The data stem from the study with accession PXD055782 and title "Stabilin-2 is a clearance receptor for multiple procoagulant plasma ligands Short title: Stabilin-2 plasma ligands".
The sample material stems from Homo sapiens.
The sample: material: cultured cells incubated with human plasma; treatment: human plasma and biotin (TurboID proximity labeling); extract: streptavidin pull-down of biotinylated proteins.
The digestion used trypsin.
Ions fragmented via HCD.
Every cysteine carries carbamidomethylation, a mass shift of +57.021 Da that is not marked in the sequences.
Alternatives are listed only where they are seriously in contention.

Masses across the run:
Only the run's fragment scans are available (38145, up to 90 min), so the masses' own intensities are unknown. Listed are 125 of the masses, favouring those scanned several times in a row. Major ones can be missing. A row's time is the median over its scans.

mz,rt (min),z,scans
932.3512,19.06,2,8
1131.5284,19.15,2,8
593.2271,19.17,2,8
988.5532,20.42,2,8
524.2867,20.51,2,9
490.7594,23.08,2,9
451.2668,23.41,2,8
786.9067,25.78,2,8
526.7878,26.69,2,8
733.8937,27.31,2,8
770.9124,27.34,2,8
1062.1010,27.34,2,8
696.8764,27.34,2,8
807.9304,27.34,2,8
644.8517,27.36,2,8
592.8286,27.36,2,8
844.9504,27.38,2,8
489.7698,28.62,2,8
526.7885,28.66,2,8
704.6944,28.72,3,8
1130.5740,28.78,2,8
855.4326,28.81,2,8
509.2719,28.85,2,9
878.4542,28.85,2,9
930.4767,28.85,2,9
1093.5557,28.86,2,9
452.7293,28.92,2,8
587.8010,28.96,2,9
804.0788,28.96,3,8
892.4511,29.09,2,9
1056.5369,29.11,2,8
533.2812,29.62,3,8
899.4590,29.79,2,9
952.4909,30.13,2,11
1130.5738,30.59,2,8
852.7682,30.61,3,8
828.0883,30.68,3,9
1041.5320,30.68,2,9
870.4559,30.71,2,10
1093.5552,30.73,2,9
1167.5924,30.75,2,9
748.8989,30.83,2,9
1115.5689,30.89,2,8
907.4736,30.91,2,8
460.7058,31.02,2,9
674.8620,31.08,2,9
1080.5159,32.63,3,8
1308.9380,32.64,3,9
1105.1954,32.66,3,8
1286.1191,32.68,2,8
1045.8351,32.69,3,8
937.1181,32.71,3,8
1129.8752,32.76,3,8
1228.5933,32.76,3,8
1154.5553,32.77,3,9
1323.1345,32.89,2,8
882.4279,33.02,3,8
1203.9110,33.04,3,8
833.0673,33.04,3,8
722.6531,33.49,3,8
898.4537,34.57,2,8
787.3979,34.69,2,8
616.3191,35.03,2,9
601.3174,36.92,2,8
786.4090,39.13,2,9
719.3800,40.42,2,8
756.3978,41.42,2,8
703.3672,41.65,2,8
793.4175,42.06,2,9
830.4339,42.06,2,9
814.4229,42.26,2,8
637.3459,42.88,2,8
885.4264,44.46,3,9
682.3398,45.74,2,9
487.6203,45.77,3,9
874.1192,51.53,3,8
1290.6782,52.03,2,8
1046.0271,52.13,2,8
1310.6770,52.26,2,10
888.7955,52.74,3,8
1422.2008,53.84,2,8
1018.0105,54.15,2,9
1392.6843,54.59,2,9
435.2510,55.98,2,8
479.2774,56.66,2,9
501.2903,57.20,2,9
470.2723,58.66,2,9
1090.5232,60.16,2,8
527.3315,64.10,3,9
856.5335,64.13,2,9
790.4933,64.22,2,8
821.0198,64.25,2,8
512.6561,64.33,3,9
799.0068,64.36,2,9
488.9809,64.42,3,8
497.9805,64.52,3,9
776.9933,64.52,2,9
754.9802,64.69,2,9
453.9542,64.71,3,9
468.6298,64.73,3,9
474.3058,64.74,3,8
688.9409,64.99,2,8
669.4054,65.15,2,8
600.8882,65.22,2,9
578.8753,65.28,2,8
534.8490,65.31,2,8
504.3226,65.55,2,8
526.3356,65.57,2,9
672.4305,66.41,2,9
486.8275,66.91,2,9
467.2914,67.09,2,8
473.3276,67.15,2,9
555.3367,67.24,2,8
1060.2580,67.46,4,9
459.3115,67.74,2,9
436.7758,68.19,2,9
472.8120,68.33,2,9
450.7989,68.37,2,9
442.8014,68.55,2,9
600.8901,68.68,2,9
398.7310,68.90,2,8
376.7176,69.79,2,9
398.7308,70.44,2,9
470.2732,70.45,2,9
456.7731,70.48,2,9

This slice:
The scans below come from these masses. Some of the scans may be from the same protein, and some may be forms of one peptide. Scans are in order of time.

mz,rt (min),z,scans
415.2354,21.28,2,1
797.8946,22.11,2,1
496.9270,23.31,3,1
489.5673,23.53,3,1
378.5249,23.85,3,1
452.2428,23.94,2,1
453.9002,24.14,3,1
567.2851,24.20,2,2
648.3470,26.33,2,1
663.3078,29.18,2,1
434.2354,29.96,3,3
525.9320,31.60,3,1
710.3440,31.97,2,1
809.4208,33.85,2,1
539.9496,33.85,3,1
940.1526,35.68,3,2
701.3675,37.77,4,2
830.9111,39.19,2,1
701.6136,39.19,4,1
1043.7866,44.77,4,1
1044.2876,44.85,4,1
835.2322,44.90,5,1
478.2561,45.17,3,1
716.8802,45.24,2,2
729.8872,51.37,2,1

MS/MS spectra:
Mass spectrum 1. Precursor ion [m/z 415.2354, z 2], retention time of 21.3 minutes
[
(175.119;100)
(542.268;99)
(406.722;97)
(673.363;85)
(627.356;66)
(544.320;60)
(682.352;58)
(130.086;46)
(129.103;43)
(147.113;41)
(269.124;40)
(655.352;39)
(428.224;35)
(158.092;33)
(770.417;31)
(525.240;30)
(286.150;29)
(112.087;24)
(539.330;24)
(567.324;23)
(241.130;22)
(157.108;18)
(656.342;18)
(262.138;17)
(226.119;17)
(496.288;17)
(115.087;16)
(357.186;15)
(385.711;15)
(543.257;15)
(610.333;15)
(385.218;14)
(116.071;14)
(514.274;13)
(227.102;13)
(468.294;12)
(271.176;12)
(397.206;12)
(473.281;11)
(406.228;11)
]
Annotated peaks: y1 = 175.119; b5 = 542.268; precursor-NH3 2+ = 406.722; y6 = 673.363; a6 = 627.356; y5 = 544.320; b2-NH3 = 269.124; b6 = 655.352; b4 = 428.224; y1-NH3 = 158.092; b5-NH3 = 525.240; b2 = 286.150; imm(R-NH3) = 112.087; y1-H2O = 157.108; b3 = 357.186; y3-NH3 = 385.218; a5 = 514.274; y2-NH3 = 271.176; y4 = 473.281; precursor-H2O 2+ = 406.228
Top candidate: REAANLR, near certain, 99%
From: Transport and Golgi organization protein 1 homolog (MIA3, Q5JRA6)

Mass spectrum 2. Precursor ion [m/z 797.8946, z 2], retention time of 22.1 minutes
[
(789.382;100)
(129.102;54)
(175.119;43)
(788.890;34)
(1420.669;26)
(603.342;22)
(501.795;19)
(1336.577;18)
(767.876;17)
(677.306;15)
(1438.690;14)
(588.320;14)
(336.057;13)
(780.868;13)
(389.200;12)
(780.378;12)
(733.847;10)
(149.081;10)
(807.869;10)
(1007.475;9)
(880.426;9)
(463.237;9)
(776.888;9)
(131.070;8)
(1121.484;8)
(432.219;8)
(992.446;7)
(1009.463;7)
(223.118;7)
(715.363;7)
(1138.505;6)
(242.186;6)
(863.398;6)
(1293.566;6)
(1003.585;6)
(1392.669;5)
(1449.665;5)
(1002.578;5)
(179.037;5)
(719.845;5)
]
Annotated peaks: precursor-NH3 2+ = 789.382; y1 = 175.119; precursor-H2O 2+ = 788.890; b11 = 1420.669; y10-NH3 = 1336.577; y10 2+ = 677.306; y4 = 588.320; y11 2+ = 733.847; b8 = 1007.475; y6 = 880.426; y8-NH3 = 1121.484; y3 = 432.219; y7-NH3 = 992.446; y7 = 1009.463; b6 = 715.363; y8 = 1138.505; b2 = 242.186; y6-NH3 = 863.398; a11 = 1392.669; y11-NH3 = 1449.665
Top candidate: KLSQEEYERQER, near certain, 99%
From: Transport and Golgi organization protein 1 homolog (MIA3, Q5JRA6)

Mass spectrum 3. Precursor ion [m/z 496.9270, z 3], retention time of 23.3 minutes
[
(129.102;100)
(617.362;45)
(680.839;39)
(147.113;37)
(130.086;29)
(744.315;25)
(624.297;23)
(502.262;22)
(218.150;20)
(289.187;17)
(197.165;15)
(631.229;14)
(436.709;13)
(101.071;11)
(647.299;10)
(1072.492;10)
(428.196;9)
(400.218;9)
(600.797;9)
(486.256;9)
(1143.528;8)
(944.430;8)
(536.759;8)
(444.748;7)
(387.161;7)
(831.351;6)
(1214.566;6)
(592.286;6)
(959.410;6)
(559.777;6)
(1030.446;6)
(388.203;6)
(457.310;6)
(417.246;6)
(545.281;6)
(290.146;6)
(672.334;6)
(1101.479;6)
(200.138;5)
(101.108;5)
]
Annotated peaks: y1-H2O = 129.102; y6 = 617.362; y12 2+ = 680.839; y1 = 147.113; y1-NH3 = 130.086; y11 2+ = 624.297; y9 2+ = 502.262; y2 = 218.150; y3 = 289.187; b7 2+ = 436.709; imm(Q) = 101.071; b7-NH3 2+ = 428.196; y4-NH3 = 400.218; b10 2+ = 600.797; b4 = 486.256; y8 2+ = 444.748; int(DDR) = 387.161; b10-NH3 2+ = 592.286; y10 2+ = 559.777; y4 = 417.246; y2-H2O = 200.138; a1 = 101.108
Top candidate: KLEDDRN[Deamidated]SLQAAK, very likely, 90%
From: Transport and Golgi organization protein 1 homolog (MIA3, Q5JRA6)

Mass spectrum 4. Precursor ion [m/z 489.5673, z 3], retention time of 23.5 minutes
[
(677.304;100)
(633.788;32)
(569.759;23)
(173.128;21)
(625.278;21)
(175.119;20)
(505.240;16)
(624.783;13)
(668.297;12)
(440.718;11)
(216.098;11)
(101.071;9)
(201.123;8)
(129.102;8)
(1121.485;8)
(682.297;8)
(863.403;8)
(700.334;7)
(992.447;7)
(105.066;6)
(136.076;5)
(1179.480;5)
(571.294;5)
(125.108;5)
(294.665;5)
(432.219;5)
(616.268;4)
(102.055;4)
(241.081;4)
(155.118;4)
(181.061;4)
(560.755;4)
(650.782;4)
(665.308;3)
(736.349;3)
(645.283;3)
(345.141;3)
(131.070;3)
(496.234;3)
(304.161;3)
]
Against scan 2, the neutral mass is about 128.09 Da lighter. Recurring here: scan 2's y1, y3 and y10 2+.
Annotated peaks: y10 2+ = 677.304; y9 2+ = 633.788; y8 2+ = 569.759; a2 = 173.128; y9-NH3 2+ = 625.278; y1 = 175.119; y7 2+ = 505.240; y9-H2O 2+ = 624.783; y10-H2O 2+ = 668.297; y6 2+ = 440.718; int(SQ) = 216.098; imm(Q) = 101.071; b2 = 201.123; y8-NH3 = 1121.485; y6-NH3 = 863.403; y5-NH3 = 700.334; y7-NH3 = 992.447; imm(Y) = 136.076; y4-NH3 = 571.294; y4 2+ = 294.665; y3 = 432.219; imm(E) = 102.055; y8-H2O 2+ = 560.755; int(SQE) = 345.141; y7-H2O 2+ = 496.234; y2 = 304.161
Top candidate: LSQEEYERQER, near certain, 99%
From: Transport and Golgi organization protein 1 homolog (MIA3, Q5JRA6)

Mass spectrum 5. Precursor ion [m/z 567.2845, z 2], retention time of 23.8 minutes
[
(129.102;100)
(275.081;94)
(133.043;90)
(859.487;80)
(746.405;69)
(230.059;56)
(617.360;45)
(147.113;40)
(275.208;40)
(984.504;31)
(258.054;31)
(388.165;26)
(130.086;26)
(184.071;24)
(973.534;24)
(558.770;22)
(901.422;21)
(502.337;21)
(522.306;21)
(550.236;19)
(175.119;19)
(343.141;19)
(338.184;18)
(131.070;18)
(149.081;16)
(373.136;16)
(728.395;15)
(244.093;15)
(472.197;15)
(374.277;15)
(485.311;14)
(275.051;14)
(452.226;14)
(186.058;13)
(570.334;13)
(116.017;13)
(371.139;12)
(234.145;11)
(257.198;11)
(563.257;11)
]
Annotated peaks: y1-H2O = 129.102; b2 = 275.081; a1 = 133.043; y7 = 859.487; y6 = 746.405; y5 = 617.360; y1 = 147.113; y2 = 275.208; b2-NH3 = 258.054; b3 = 388.165; y1-NH3 = 130.086; y8 = 973.534; precursor-NH3 2+ = 558.770; y4 = 502.337; int(EDQ) = 373.136; y6-H2O = 728.395; int(DQ) = 244.093; y3 = 374.277; y4-NH3 = 485.311; b3-NH3 = 371.139; y2-H2O = 257.198
Top candidate: CNLEDQVKK, near certain, 99%
From: Transport and Golgi organization protein 1 homolog (MIA3, Q5JRA6)

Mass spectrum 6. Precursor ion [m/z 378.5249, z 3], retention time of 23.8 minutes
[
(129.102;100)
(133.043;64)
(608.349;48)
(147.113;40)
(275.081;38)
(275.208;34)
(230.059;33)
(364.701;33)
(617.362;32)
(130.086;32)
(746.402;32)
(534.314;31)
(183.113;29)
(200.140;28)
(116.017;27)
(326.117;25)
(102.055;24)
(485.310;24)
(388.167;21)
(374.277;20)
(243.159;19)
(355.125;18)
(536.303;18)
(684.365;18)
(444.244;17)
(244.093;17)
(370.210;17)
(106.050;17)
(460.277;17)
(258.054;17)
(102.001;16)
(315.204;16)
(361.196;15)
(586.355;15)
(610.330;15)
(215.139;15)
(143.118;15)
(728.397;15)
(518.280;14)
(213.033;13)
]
The same neutral mass as scan 5, in a different charge state and at about the same time. Recurring here: scan 5's b2, b3, y1, y2, y3, y5 and y6.
Annotated peaks: y1-H2O = 129.102; a1 = 133.043; y1 = 147.113; b2 = 275.081; y2 = 275.208; y6-H2O 2+ = 364.701; y5 = 617.362; y1-NH3 = 130.086; y6 = 746.402; imm(E) = 102.055; y4-NH3 = 485.310; b3 = 388.167; y3 = 374.277; y4-NH3 2+ = 243.159; int(DQ) = 244.093; b2-NH3 = 258.054; y6-H2O = 728.397
Top candidate: CNLEDQVKK, near certain, 99%
From: Transport and Golgi organization protein 1 homolog (MIA3, Q5JRA6)

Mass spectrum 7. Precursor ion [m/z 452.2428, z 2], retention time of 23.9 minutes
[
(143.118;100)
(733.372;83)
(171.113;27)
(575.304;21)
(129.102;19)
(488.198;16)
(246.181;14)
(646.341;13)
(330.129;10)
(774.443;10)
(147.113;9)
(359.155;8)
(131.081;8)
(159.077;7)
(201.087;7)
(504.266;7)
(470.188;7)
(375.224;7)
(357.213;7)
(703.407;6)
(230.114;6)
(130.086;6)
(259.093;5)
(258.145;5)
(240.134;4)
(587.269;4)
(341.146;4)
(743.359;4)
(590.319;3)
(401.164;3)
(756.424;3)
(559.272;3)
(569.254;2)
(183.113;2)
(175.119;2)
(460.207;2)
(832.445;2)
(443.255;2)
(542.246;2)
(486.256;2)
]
Annotated peaks: a2 = 143.118; y7 = 733.372; b2 = 171.113; y5 = 575.304; y1-H2O = 129.102; y2 = 246.181; y6 = 646.341; int(AEE) = 330.129; y1 = 147.113; int(SAAE) = 359.155; int(SA-CO) = 131.081; int(SA) = 159.077; int(AE) = 201.087; y4 = 504.266; y3 = 375.224; y3-H2O = 357.213; int(SAA) = 230.114; y1-NH3 = 130.086; int(EE) = 259.093; b3 = 258.145; b3-H2O = 240.134; int(AAEE) = 401.164; y8 = 832.445; y4-H2O = 486.256
Top candidate: AVSAAEEVK, near certain, 99%
From: Transport and Golgi organization protein 1 homolog (MIA3, Q5JRA6)

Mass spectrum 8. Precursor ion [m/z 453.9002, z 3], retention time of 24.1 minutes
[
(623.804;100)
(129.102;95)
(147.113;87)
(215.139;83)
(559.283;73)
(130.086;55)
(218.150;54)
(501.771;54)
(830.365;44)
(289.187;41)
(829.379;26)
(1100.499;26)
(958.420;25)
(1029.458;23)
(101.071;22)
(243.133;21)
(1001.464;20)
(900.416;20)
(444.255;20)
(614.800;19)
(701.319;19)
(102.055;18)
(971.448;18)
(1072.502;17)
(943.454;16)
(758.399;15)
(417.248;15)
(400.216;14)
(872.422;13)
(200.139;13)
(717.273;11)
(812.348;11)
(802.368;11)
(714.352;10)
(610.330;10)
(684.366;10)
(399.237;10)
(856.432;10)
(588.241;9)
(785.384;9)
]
Against scan 3, the neutral mass is about 129.08 Da lighter. The peaks in common include that scan's y1, y2, y3 and y4.
Annotated peaks: y11 2+ = 623.804; y1-H2O = 129.102; y1 = 147.113; a2 = 215.139; y10 2+ = 559.283; y1-NH3 = 130.086; y2 = 218.150; y9 2+ = 501.771; b7 = 830.365; y3 = 289.187; imm(Q) = 101.071; b2 = 243.133; y8 2+ = 444.255; y11-H2O 2+ = 614.800; imm(E) = 102.055; b8 = 943.454; y4 = 417.248; y4-NH3 = 400.216; y2-H2O = 200.139; b7-H2O = 812.348; a7 = 802.368; y4-H2O = 399.237
Top candidate: LEDDRNSLQAAK, near certain, 99%
From: Transport and Golgi organization protein 1 homolog (MIA3, Q5JRA6)

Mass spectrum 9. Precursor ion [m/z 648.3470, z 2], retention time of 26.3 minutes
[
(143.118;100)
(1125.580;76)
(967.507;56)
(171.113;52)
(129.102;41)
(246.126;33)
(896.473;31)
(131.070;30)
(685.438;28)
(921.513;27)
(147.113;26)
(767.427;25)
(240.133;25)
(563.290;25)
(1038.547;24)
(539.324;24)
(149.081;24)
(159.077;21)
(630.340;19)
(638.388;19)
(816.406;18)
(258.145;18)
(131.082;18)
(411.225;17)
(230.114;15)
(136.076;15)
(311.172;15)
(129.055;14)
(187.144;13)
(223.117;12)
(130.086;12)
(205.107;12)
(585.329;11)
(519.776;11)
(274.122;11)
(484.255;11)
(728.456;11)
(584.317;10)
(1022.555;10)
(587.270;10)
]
Relative to scan 7, the neutral mass is about 392.21 Da heavier. Recurring here: scan 7's b2, b3 and y1. Shifted by that mass: that scan's y2 to 638.388 (y5 here), y3 to 767.427 (y6 here), y4 to 896.473 (y7 here), y5 to 967.507 (y8 here), y6 to 1038.547 (y9 here).
Annotated peaks: a2 = 143.118; y10 = 1125.580; y8 = 967.507; b2 = 171.113; y1-H2O = 129.102; y7 = 896.473; y1 = 147.113; y6 = 767.427; b3-H2O = 240.133; y10 2+ = 563.290; y9 = 1038.547; y4 = 539.324; int(SA) = 159.077; y5 = 638.388; b3 = 258.145; int(SA-CO) = 131.082; y3 = 411.225; int(SAA) = 230.114; imm(Y) = 136.076; b4-H2O = 311.172; y1-NH3 = 130.086; y9 2+ = 519.776; y8 2+ = 484.255
Top candidate: AVSAAEEVKTYK, near certain, 99%
From: Transport and Golgi organization protein 1 homolog (MIA3, Q5JRA6)

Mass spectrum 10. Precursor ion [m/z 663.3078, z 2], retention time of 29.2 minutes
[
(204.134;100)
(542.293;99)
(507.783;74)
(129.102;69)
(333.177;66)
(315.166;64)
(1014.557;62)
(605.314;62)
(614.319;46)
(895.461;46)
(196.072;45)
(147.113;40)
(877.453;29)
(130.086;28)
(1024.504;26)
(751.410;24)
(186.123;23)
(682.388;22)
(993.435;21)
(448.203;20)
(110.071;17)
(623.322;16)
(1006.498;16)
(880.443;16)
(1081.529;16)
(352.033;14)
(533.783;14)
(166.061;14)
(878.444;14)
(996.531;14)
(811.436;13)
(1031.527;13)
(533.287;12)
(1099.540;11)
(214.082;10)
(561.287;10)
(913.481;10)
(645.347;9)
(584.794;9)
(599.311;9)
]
Annotated peaks: y2 = 204.134; y10-H3PO4 2+ = 542.293; y9 2+ = 507.783; y1-H2O = 129.102; y3 = 333.177; y3-H2O = 315.166; y9 = 1014.557; precursor-H3PO4 2+ = 614.319; b9-H3PO4 = 895.461; y1 = 147.113; y1-NH3 = 130.086; b10-H3PO4 = 1024.504; y2-H2O = 186.123; int(PTRVLD) = 682.388; b9 = 993.435; y4 = 448.203; b11-H3PO4 = 1081.529; b3-H3PO4 = 214.082; y5 = 561.287
Top candidate: GSS[Phospho]PTRVLDEGK, near certain, 99%
From: Transport and Golgi organization protein 1 homolog (MIA3, Q5JRA6)

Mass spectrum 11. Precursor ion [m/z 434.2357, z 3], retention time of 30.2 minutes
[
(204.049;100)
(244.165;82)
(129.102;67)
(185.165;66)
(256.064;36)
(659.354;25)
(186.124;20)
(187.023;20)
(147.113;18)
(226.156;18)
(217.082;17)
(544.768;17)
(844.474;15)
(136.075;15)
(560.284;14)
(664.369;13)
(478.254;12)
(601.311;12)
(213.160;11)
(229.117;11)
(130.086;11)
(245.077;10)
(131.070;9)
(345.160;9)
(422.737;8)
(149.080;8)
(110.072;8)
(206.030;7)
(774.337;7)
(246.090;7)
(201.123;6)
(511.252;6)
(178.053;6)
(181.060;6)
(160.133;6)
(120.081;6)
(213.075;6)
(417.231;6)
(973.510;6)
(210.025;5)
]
Annotated peaks: y2 = 244.165; y1-H2O = 129.102; a2 = 185.165; y6 = 659.354; int(GK) = 186.124; y1 = 147.113; y2-H2O = 226.156; int(DE-CO) = 217.082; y10 2+ = 544.768; y8 = 844.474; y5 = 560.284; y9-H2O 2+ = 478.254; y11 2+ = 601.311; b2 = 213.160; int(LD) = 229.117; y1-NH3 = 130.086; int(DE) = 245.077; int(VNM) = 345.160; y8 2+ = 422.737; int(NM) = 246.090; int(LD-CO) = 201.123; y9 = 973.510
Top candidate: VLDEGKVNMAPK, near certain, 99%
From: Transport and Golgi organization protein 1 homolog (MIA3, Q5JRA6)

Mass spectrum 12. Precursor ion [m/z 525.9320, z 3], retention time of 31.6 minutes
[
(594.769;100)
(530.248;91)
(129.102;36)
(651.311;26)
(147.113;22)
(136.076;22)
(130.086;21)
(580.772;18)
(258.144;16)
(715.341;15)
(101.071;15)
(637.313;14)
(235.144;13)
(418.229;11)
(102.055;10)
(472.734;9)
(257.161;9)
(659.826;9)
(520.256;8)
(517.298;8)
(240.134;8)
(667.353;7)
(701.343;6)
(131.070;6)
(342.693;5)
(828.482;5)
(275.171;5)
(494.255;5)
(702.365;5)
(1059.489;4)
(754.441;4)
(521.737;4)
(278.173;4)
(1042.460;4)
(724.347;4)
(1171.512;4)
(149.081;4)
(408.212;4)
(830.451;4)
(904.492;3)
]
Annotated peaks: b9 2+ = 594.769; b8 2+ = 530.248; y1-H2O = 129.102; b10 2+ = 651.311; y1 = 147.113; y1-NH3 = 130.086; y2-NH3 = 258.144; b11 2+ = 715.341; imm(Q) = 101.071; imm(E) = 102.055; b7 2+ = 472.734; y2-H2O = 257.161; precursor-NH3 3+ = 520.256; y4 = 517.298; b5-NH3 = 667.353; y11-H2O 2+ = 701.343; b5 2+ = 342.693; y2 = 275.171; b8 = 1059.489; b8-NH3 2+ = 521.737; b4 2+ = 278.173; b8-NH3 = 1042.460; b9-NH3 = 1171.512; b6 2+ = 408.212
Top candidate: RRIEEMEDELQK, near certain, 99%
From: Transport and Golgi organization protein 1 homolog (MIA3, Q5JRA6)

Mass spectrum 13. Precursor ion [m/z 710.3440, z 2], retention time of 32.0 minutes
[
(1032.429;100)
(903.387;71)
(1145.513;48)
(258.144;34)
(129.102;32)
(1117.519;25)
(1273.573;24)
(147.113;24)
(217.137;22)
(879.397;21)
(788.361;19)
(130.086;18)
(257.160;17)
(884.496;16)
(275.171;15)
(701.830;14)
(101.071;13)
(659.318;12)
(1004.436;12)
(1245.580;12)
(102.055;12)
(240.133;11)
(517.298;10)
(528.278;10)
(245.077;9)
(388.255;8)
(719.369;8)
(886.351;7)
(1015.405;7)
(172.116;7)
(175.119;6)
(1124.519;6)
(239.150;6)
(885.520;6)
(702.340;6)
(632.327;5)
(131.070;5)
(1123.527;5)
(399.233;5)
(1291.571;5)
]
Compared with scan 12, the neutral mass is about 156.10 Da lighter. Shared peaks include that scan's y1, y2 and y4. Moved by the same mass: scan 12's b8 to 903.387 (b7 here).
Annotated peaks: b8 = 1032.429; b7 = 903.387; b9 = 1145.513; y2-NH3 = 258.144; y1-H2O = 129.102; a9 = 1117.519; b10 = 1273.573; y1 = 147.113; b6 = 788.361; y1-NH3 = 130.086; y2-H2O = 257.160; y2 = 275.171; precursor-NH3 2+ = 701.830; imm(Q) = 101.071; b5 = 659.318; a8 = 1004.436; a10 = 1245.580; imm(E) = 102.055; y4 = 517.298; b4 = 528.278; int(ED) = 245.077; y3 = 388.255; b8-NH3 = 1015.405; y5 = 632.327; b3 = 399.233
Top candidate: RIEEMEDELQK, near certain, 99%
From: Transport and Golgi organization protein 1 homolog (MIA3, Q5JRA6)

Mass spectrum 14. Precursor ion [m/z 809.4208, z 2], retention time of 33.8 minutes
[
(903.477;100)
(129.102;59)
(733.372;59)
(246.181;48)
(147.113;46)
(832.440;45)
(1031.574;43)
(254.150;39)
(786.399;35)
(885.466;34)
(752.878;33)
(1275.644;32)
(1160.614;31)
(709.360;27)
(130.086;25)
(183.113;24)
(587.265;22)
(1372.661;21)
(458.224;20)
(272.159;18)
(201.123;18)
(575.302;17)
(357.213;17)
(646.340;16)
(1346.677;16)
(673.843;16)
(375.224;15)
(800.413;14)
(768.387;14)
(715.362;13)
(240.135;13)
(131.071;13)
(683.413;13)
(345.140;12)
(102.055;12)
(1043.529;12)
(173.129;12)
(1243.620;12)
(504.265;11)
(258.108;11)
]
Compared with scan 7, this peptide measures about 714.36 Da heavier. The peaks in common include scan 7's y1, y2, y3, y4, y5, y6, y7 and y8. Shifted by that mass: scan 7's b2 to 885.466 (b9 here).
Annotated peaks: y9 = 903.477; y1-H2O = 129.102; y7 = 733.372; y2 = 246.181; y1 = 147.113; y8 = 832.440; y10 = 1031.574; b3-H2O = 254.150; b8 = 786.399; b9 = 885.466; y15 2+ = 752.878; y12 = 1275.644; y11 = 1160.614; y14 2+ = 709.360; y1-NH3 = 130.086; b2-H2O = 183.113; b6 = 587.265; b14 = 1372.661; b5 = 458.224; b3 = 272.159; b2 = 201.123; y5 = 575.302; y3-H2O = 357.213; y6 = 646.340; y13 = 1346.677; y13 2+ = 673.843; y3 = 375.224; precursor-H2O 2+ = 800.413; b8-H2O = 768.387; b7 = 715.362; int(SAAD) = 345.140; imm(E) = 102.055; b11 = 1043.529; a2 = 173.129; b13 = 1243.620; y4 = 504.265; int(AAD) = 258.108
Top candidate: LSAADEKAVSAAEEVK, near certain, 99%
From: Transport and Golgi organization protein 1 homolog (MIA3, Q5JRA6)

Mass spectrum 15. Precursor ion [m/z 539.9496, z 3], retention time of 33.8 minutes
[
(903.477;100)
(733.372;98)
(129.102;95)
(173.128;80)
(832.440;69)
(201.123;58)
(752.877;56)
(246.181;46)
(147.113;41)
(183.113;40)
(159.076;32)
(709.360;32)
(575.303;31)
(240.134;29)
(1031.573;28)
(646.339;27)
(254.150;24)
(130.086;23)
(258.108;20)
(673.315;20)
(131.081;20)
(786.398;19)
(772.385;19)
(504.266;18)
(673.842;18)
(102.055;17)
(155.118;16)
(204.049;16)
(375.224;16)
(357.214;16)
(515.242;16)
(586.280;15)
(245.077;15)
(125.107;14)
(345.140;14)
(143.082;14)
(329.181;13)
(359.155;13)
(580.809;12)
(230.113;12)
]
The same neutral mass as scan 14, in a different charge state and at about the same time. Shared peaks include that scan's y6, y7, y8, y9, y10, y13 2+, y14 2+ and y15 2+.
Annotated peaks: y9 = 903.477; y7 = 733.372; y1-H2O = 129.102; a2 = 173.128; y8 = 832.440; b2 = 201.123; y15 2+ = 752.877; y2 = 246.181; y1 = 147.113; b2-H2O = 183.113; int(SA) = 159.076; y14 2+ = 709.360; y5 = 575.303; y10 = 1031.573; y6 = 646.339; b3-H2O = 254.150; y1-NH3 = 130.086; int(AAD) = 258.108; int(SA-CO) = 131.081; b8 = 786.398; y4 = 504.266; y13 2+ = 673.842; imm(E) = 102.055; y3 = 375.224; y3-H2O = 357.214; int(DE) = 245.077; int(SAAD) = 345.140; int(AA) = 143.082; int(EKA) = 329.181; int(SAAE) = 359.155; y11 2+ = 580.809; int(SAA) = 230.113
Top candidate: LSAADEKAVSAAEEVK, near certain, 99%
From: Transport and Golgi organization protein 1 homolog (MIA3, Q5JRA6)

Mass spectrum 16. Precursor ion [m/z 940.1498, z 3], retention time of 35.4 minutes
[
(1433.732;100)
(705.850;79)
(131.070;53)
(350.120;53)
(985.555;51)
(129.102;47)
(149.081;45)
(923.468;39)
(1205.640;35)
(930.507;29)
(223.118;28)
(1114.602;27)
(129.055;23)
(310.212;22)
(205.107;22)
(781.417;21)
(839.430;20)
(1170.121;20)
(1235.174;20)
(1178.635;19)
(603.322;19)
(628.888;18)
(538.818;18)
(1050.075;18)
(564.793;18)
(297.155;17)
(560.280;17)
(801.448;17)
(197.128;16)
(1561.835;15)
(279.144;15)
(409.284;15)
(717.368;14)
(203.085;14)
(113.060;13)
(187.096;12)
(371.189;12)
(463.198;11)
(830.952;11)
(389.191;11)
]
Annotated peaks: y13 = 1433.732; b3 = 350.120; y18 2+ = 985.555; y8 = 923.468; y11 = 1205.640; y20 2+ = 1114.602; int(PVI) = 310.212; y14 2+ = 781.417; y21-NH3 2+ = 1170.121; y22 2+ = 1235.174; y21 2+ = 1178.635; y11 2+ = 603.322; y19 2+ = 1050.075; int(PV) = 197.128; y14 = 1561.835; int(PVIV) = 409.284; y13 2+ = 717.368; b2 = 203.085; y15 2+ = 830.952
Top candidate: MAM[Oxidation]LQEEPVIVKPMPGKPNTQNPPR, very likely, 85%
From: Transport and Golgi organization protein 1 homolog (MIA3, Q5JRA6)

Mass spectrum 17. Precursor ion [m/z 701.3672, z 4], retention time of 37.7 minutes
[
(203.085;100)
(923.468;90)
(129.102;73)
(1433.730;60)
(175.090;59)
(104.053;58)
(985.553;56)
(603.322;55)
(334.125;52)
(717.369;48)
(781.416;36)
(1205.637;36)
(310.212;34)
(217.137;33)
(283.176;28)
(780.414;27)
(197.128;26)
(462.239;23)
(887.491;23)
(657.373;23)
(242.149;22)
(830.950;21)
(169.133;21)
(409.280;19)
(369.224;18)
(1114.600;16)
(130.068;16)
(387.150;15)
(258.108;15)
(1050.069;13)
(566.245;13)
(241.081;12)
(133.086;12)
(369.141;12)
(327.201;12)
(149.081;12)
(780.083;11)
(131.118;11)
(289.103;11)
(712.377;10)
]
Against scan 16, the neutral mass is about 15.99 Da lighter. The peaks in common include scan 16's y11 2+, y13, y13 2+, y14 2+, y15 2+, y18 2+, y19 2+ and y20 2+. Moved by the same mass: scan 16's b3 to 334.125.
Annotated peaks: b2 = 203.085; y8 = 923.468; y13 = 1433.730; a2 = 175.090; imm(M) = 104.053; y18 2+ = 985.553; y11 2+ = 603.322; b3 = 334.125; y13 2+ = 717.369; y14 2+ = 781.416; y11 = 1205.637; int(PVI) = 310.212; int(PGK) = 283.176; int(PV) = 197.128; y8 2+ = 462.239; y16 2+ = 887.491; y18 3+ = 657.373; int(LQ) = 242.149; y15 2+ = 830.950; int(PV-CO) = 169.133; int(PVIV) = 409.280; y3 = 369.224; y20 2+ = 1114.600; int(QEE) = 387.150; int(QE) = 258.108; y19 2+ = 1050.069; int(QEE-H2O) = 369.141; y6 = 712.377
Top candidate: MAMLQEEPVIVKPMPGKPNTQNPPR, near certain, 99%
From: Transport and Golgi organization protein 1 homolog (MIA3, Q5JRA6)

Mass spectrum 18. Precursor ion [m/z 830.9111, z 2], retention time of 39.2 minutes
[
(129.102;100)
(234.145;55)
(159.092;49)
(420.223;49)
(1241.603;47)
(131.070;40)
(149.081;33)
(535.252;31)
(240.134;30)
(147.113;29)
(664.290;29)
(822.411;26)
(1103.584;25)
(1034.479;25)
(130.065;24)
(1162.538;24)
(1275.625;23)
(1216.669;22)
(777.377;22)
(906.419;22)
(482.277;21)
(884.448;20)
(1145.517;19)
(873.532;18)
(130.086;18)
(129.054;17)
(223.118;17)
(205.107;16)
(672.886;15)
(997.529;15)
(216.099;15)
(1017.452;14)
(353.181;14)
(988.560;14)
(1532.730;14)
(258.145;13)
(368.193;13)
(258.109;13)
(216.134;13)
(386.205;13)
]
Annotated peaks: y1-H2O = 129.102; y2 = 234.145; imm(W) = 159.092; y3 = 420.223; b10 = 1241.603; y4 = 535.252; b2-H2O = 240.134; y1 = 147.113; y5 = 664.290; y8 = 1034.479; y9 = 1162.538; y10 = 1275.625; y6 = 777.377; y7 = 906.419; b7 = 884.448; y9-NH3 = 1145.517; y1-NH3 = 130.086; b8 = 997.529; y8-NH3 = 1017.452; y12 = 1532.730; b2 = 258.145; b3-H2O = 368.193; int(EQ) = 258.109; y2-H2O = 216.134; b3 = 386.205
Top candidate: KEQLQQEIEDWSK, near certain, 99%
From: Transport and Golgi organization protein 1 homolog (MIA3, Q5JRA6)

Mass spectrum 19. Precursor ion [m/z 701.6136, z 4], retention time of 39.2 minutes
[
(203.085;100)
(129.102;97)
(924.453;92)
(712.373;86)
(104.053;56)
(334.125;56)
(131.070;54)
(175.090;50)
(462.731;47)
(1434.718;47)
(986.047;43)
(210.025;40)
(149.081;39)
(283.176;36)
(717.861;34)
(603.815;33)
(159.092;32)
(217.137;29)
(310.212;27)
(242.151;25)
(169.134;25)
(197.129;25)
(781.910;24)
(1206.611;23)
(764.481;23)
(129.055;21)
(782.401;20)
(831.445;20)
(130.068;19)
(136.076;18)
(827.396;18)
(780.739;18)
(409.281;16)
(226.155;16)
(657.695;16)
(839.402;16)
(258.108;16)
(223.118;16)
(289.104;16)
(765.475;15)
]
Against scan 17, the neutral mass is about 0.99 Da heavier. Recurring here: scan 17's b2, b3 and y6. Moved by the same mass, divided by the ion's charge: that scan's y8 to 924.453, y8 2+ to 462.731, y11 2+ to 603.815, y13 to 1434.718, y13 2+ to 717.861.
Annotated peaks: b2 = 203.085; y8 = 924.453; y6 = 712.373; imm(M) = 104.053; b3 = 334.125; a2 = 175.090; y8 2+ = 462.731; y13 = 1434.718; y18 2+ = 986.047; int(PGK) = 283.176; y13 2+ = 717.861; y11 2+ = 603.815; int(PVI) = 310.212; int(LQ) = 242.151; int(PV-CO) = 169.134; int(PV) = 197.129; y14 2+ = 781.910; y15 2+ = 831.445; y7 = 827.396; int(PVIV) = 409.281; int(KP) = 226.155; y18 3+ = 657.695; int(QE) = 258.108
Top candidate: MAMLQEEPVIVKPMPGKPN[Deamidated]TQNPPR, very likely, 85%
From: Transport and Golgi organization protein 1 homolog (MIA3, Q5JRA6)

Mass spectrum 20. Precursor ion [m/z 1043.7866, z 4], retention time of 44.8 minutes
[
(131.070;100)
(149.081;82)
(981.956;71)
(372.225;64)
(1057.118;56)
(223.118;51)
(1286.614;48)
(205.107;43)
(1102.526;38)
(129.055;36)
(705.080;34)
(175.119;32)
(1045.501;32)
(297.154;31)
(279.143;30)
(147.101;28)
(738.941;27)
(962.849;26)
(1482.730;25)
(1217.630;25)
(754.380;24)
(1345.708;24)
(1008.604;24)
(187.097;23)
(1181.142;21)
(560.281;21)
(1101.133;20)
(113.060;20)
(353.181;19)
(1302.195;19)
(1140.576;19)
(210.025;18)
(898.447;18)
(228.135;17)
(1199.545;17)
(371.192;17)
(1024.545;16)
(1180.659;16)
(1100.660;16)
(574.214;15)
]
Annotated peaks: y19 2+ = 1057.118; b13 = 1286.614; b11 = 1102.526; y19 3+ = 705.080; y1 = 175.119; b10 = 1045.501; y13 2+ = 738.941; y27 3+ = 962.849; b15 = 1482.730; b7 = 754.380; y25 2+ = 1345.708; y18 2+ = 1008.604; y24 2+ = 1302.195; b9 = 898.447; int(SPVS) = 371.192; y21 2+ = 1180.659
Top candidate: RGPLSQN[Deamidated]GSFGPSPVSGGECSPPLTVEPPVRPLSATLNRR, likely, 80%
From: Transport and Golgi organization protein 1 homolog (MIA3, Q5JRA6), if the peptide is right

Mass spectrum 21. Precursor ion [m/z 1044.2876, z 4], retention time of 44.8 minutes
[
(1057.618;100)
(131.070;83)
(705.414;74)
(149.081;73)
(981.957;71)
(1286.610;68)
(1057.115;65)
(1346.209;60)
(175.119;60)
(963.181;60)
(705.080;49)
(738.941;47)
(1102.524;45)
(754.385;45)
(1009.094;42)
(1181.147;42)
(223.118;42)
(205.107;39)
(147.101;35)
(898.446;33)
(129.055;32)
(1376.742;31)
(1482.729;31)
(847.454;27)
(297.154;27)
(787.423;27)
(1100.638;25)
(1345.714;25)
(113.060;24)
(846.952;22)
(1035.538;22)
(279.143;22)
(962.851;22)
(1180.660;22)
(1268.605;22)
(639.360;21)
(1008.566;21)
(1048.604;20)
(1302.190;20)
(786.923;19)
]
Annotated peaks: y19 2+ 13C = 1057.618; y19 3+ 13C = 705.414; b13 = 1286.610; y19 2+ = 1057.115; y25 2+ 13C = 1346.209; y1 = 175.119; y27 3+ 13C = 963.181; y19 3+ = 705.080; y13 2+ = 738.941; b11 = 1102.524; b7 = 754.385; b9 = 898.446; b15 = 1482.729; y21 3+ = 787.423; y20 2+ = 1100.638; y25 2+ = 1345.714; y27 3+ = 962.851; y21 2+ = 1180.660; b13-H2O = 1268.605; b6 = 639.360; y19-NH3 2+ = 1048.604; y24 2+ = 1302.190
Top candidate: RGPLSQN[Deamidated]GSFGPSPVSGGECSPPLTVEPPVRPLSATLNRR via the M+2 peak, very likely, 90%
From: Transport and Golgi organization protein 1 homolog (MIA3, Q5JRA6)

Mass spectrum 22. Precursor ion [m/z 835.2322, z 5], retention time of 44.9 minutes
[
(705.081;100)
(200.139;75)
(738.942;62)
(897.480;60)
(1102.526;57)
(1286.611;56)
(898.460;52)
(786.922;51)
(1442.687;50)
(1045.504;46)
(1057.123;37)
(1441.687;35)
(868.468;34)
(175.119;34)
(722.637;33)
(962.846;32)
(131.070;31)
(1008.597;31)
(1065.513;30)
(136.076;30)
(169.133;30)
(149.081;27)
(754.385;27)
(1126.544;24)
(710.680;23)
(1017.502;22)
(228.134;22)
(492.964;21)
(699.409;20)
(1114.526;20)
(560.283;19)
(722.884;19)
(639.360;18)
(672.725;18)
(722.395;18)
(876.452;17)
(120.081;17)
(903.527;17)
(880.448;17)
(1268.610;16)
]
Annotated peaks: y19 3+ = 705.081; int(LN-CO) = 200.139; y13 2+ = 738.942; y25 3+ = 897.480; b11 = 1102.526; b13 = 1286.611; b10 = 1045.504; y19 2+ = 1057.123; y24 3+ = 868.468; y1 = 175.119; y27 3+ = 962.846; y18 2+ = 1008.597; b7 = 754.385; int(LN) = 228.134; y13 3+ = 492.964; b6 = 639.360; y18 3+ = 672.725; imm(F) = 120.081; y16 2+ = 903.527; b13-H2O = 1268.610
Top candidate: RGPLSQN[Deamidated]GSFGPSPVSGGECSPPLTVEPPVRPLSATLNRR, very likely, 90%
From: Transport and Golgi organization protein 1 homolog (MIA3, Q5JRA6)

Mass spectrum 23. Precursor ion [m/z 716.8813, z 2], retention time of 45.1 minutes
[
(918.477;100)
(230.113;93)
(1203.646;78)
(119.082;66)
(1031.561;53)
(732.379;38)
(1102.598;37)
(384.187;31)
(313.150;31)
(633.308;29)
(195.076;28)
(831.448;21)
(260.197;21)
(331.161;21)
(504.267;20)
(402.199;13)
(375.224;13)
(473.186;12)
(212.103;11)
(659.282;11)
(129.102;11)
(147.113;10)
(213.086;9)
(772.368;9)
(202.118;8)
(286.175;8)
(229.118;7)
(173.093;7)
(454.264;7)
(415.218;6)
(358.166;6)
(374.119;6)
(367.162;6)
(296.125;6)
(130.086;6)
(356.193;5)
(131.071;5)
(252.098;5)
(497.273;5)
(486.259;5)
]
Annotated peaks: y8 = 918.477; b2 = 230.113; y11 = 1203.646; y9 = 1031.561; y6 = 732.379; y10 = 1102.598; b4-H2O = 384.187; b3-H2O = 313.150; y5 = 633.308; y7 = 831.448; y2 = 260.197; b3 = 331.161; y4 = 504.267; b4 = 402.199; y3 = 375.224; int(VEED) = 473.186; b2-H2O = 212.103; y1-H2O = 129.102; y1 = 147.113; b2-NH3 = 213.086; a2 = 202.118; int(TAI) = 286.175; int(VE) = 229.118; int(TA) = 173.093; int(SVVE) = 415.218; int(EED) = 374.119; y1-NH3 = 130.086; b5-H2O = 497.273; y4-H2O = 486.259
Top candidate: TQTAISVVEEDLK, near certain, 99%
From: Transport and Golgi organization protein 1 homolog (MIA3, Q5JRA6)

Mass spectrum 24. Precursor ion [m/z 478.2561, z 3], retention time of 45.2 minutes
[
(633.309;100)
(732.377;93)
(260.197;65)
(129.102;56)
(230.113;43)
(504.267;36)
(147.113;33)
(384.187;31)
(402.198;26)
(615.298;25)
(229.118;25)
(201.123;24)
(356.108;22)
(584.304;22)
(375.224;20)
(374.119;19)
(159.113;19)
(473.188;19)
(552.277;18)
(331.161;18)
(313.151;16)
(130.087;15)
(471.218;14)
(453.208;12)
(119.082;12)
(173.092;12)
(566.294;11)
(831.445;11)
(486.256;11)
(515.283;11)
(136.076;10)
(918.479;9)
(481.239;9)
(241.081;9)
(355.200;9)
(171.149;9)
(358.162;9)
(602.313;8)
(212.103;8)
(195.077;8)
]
The same neutral mass as scan 23, at another charge and at about the same time. The peaks in common include that scan's y1, y2, y3, y4, y5, y6, y7 and y8.
Annotated peaks: y5 = 633.309; y6 = 732.377; y2 = 260.197; y1-H2O = 129.102; b2 = 230.113; y4 = 504.267; y1 = 147.113; b4-H2O = 384.187; b4 = 402.198; y5-H2O = 615.298; int(VE) = 229.118; int(IS) = 201.123; int(EED-H2O) = 356.108; b6-H2O = 584.304; y3 = 375.224; int(EED) = 374.119; int(VEED) = 473.188; b3 = 331.161; b3-H2O = 313.151; y1-NH3 = 130.087; int(TA) = 173.092; y7 = 831.445; y4-H2O = 486.256; b5 = 515.283; y8 = 918.479; int(VEE) = 358.162; b6 = 602.313; b2-H2O = 212.103
Top candidate: TQTAISVVEEDLK, near certain, 99%
From: Transport and Golgi organization protein 1 homolog (MIA3, Q5JRA6)

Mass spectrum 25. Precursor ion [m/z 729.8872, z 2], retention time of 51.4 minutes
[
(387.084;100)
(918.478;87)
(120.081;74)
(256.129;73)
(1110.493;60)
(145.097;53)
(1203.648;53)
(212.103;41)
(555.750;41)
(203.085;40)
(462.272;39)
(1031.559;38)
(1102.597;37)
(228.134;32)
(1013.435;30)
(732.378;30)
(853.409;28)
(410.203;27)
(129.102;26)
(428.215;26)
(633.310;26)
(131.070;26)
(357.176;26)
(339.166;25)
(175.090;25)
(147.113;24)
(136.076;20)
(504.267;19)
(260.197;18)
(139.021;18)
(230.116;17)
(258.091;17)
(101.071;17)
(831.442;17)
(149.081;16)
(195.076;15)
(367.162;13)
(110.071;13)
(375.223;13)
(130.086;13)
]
Compared with scan 23, the neutral mass is about 26.01 Da heavier. The peaks in common include scan 23's y4, y5, y6, y7, y8, y9, y10 and y11. Shifted by that mass: scan 23's b2 to 256.129, b3 to 357.176, b4 to 428.215.
Annotated peaks: y8 = 918.478; b2 = 256.129; y11 = 1203.648; y9 = 1031.559; y10 = 1102.597; a2 = 228.134; y6 = 732.378; b4-H2O = 410.203; y1-H2O = 129.102; b4 = 428.215; y5 = 633.310; b3 = 357.176; b3-H2O = 339.166; y1 = 147.113; y4 = 504.267; y2 = 260.197; imm(Q) = 101.071; y7 = 831.442; y3 = 375.223; y1-NH3 = 130.086
Top candidate: [Delta:H(2)C(2)]-TQTAISVVEEDLK, likely, 70%
From: Transport and Golgi organization protein 1 homolog (MIA3, Q5JRA6), if the peptide is right

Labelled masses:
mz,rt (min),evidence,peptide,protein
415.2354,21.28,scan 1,REAANLR,MIA3
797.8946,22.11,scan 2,KLSQEEYERQER,MIA3
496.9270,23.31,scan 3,KLEDDRN[Deamidated]SLQAAK,MIA3
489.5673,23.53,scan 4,LSQEEYERQER,MIA3
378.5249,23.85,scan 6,CNLEDQVKK,MIA3
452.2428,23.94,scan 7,AVSAAEEVK,MIA3
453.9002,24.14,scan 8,LEDDRNSLQAAK,MIA3
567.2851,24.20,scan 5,CNLEDQVKK,MIA3
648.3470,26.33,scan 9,AVSAAEEVKTYK,MIA3
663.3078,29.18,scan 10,GSS[Phospho]PTRVLDEGK,MIA3
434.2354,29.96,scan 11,VLDEGKVNMAPK,MIA3
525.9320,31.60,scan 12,RRIEEMEDELQK,MIA3
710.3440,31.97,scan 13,RIEEMEDELQK,MIA3
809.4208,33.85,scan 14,LSAADEKAVSAAEEVK,MIA3
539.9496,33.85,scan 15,LSAADEKAVSAAEEVK,MIA3
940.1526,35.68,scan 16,MAM[Oxidation]LQEEPVIVKPMPGKPNTQNPPR,MIA3
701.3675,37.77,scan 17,MAMLQEEPVIVKPMPGKPNTQNPPR,MIA3
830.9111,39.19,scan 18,KEQLQQEIEDWSK,MIA3
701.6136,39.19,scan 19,MAMLQEEPVIVKPMPGKPN[Deamidated]TQNPPR,MIA3
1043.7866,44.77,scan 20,RGPLSQN[Deamidated]GSFGPSPVSGGECSPPLTVEPPVRPLSATLNRR (uncertain),"MIA3, if the peptide is right"
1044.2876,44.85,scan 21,RGPLSQN[Deamidated]GSFGPSPVSGGECSPPLTVEPPVRPLSATLNRR via the M+2 peak,MIA3
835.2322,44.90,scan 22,RGPLSQN[Deamidated]GSFGPSPVSGGECSPPLTVEPPVRPLSATLNRR,MIA3
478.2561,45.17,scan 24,TQTAISVVEEDLK,MIA3
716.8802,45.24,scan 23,TQTAISVVEEDLK,MIA3
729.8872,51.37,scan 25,[Delta:H(2)C(2)]-TQTAISVVEEDLK (uncertain),"MIA3, if the peptide is right"

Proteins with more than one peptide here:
- Scans 1, 2, 3, 4, 5, 6, 7, 8, 9, 10, 11, 12, 13, 14, 15, 16, 17, 18, 19, 21, 22, 23 and 24: 17 peptides of Transport and Golgi organization protein 1 homolog (MIA3, Q5JRA6). These scans cover residues 1360-1372, 1460-1472, 1486-1506, 1537-1548, 1552-1582, 1617-1623, 1633-1697 and 1743-1760 of its 1907 residues. Scans 20 and 25 may belong here too.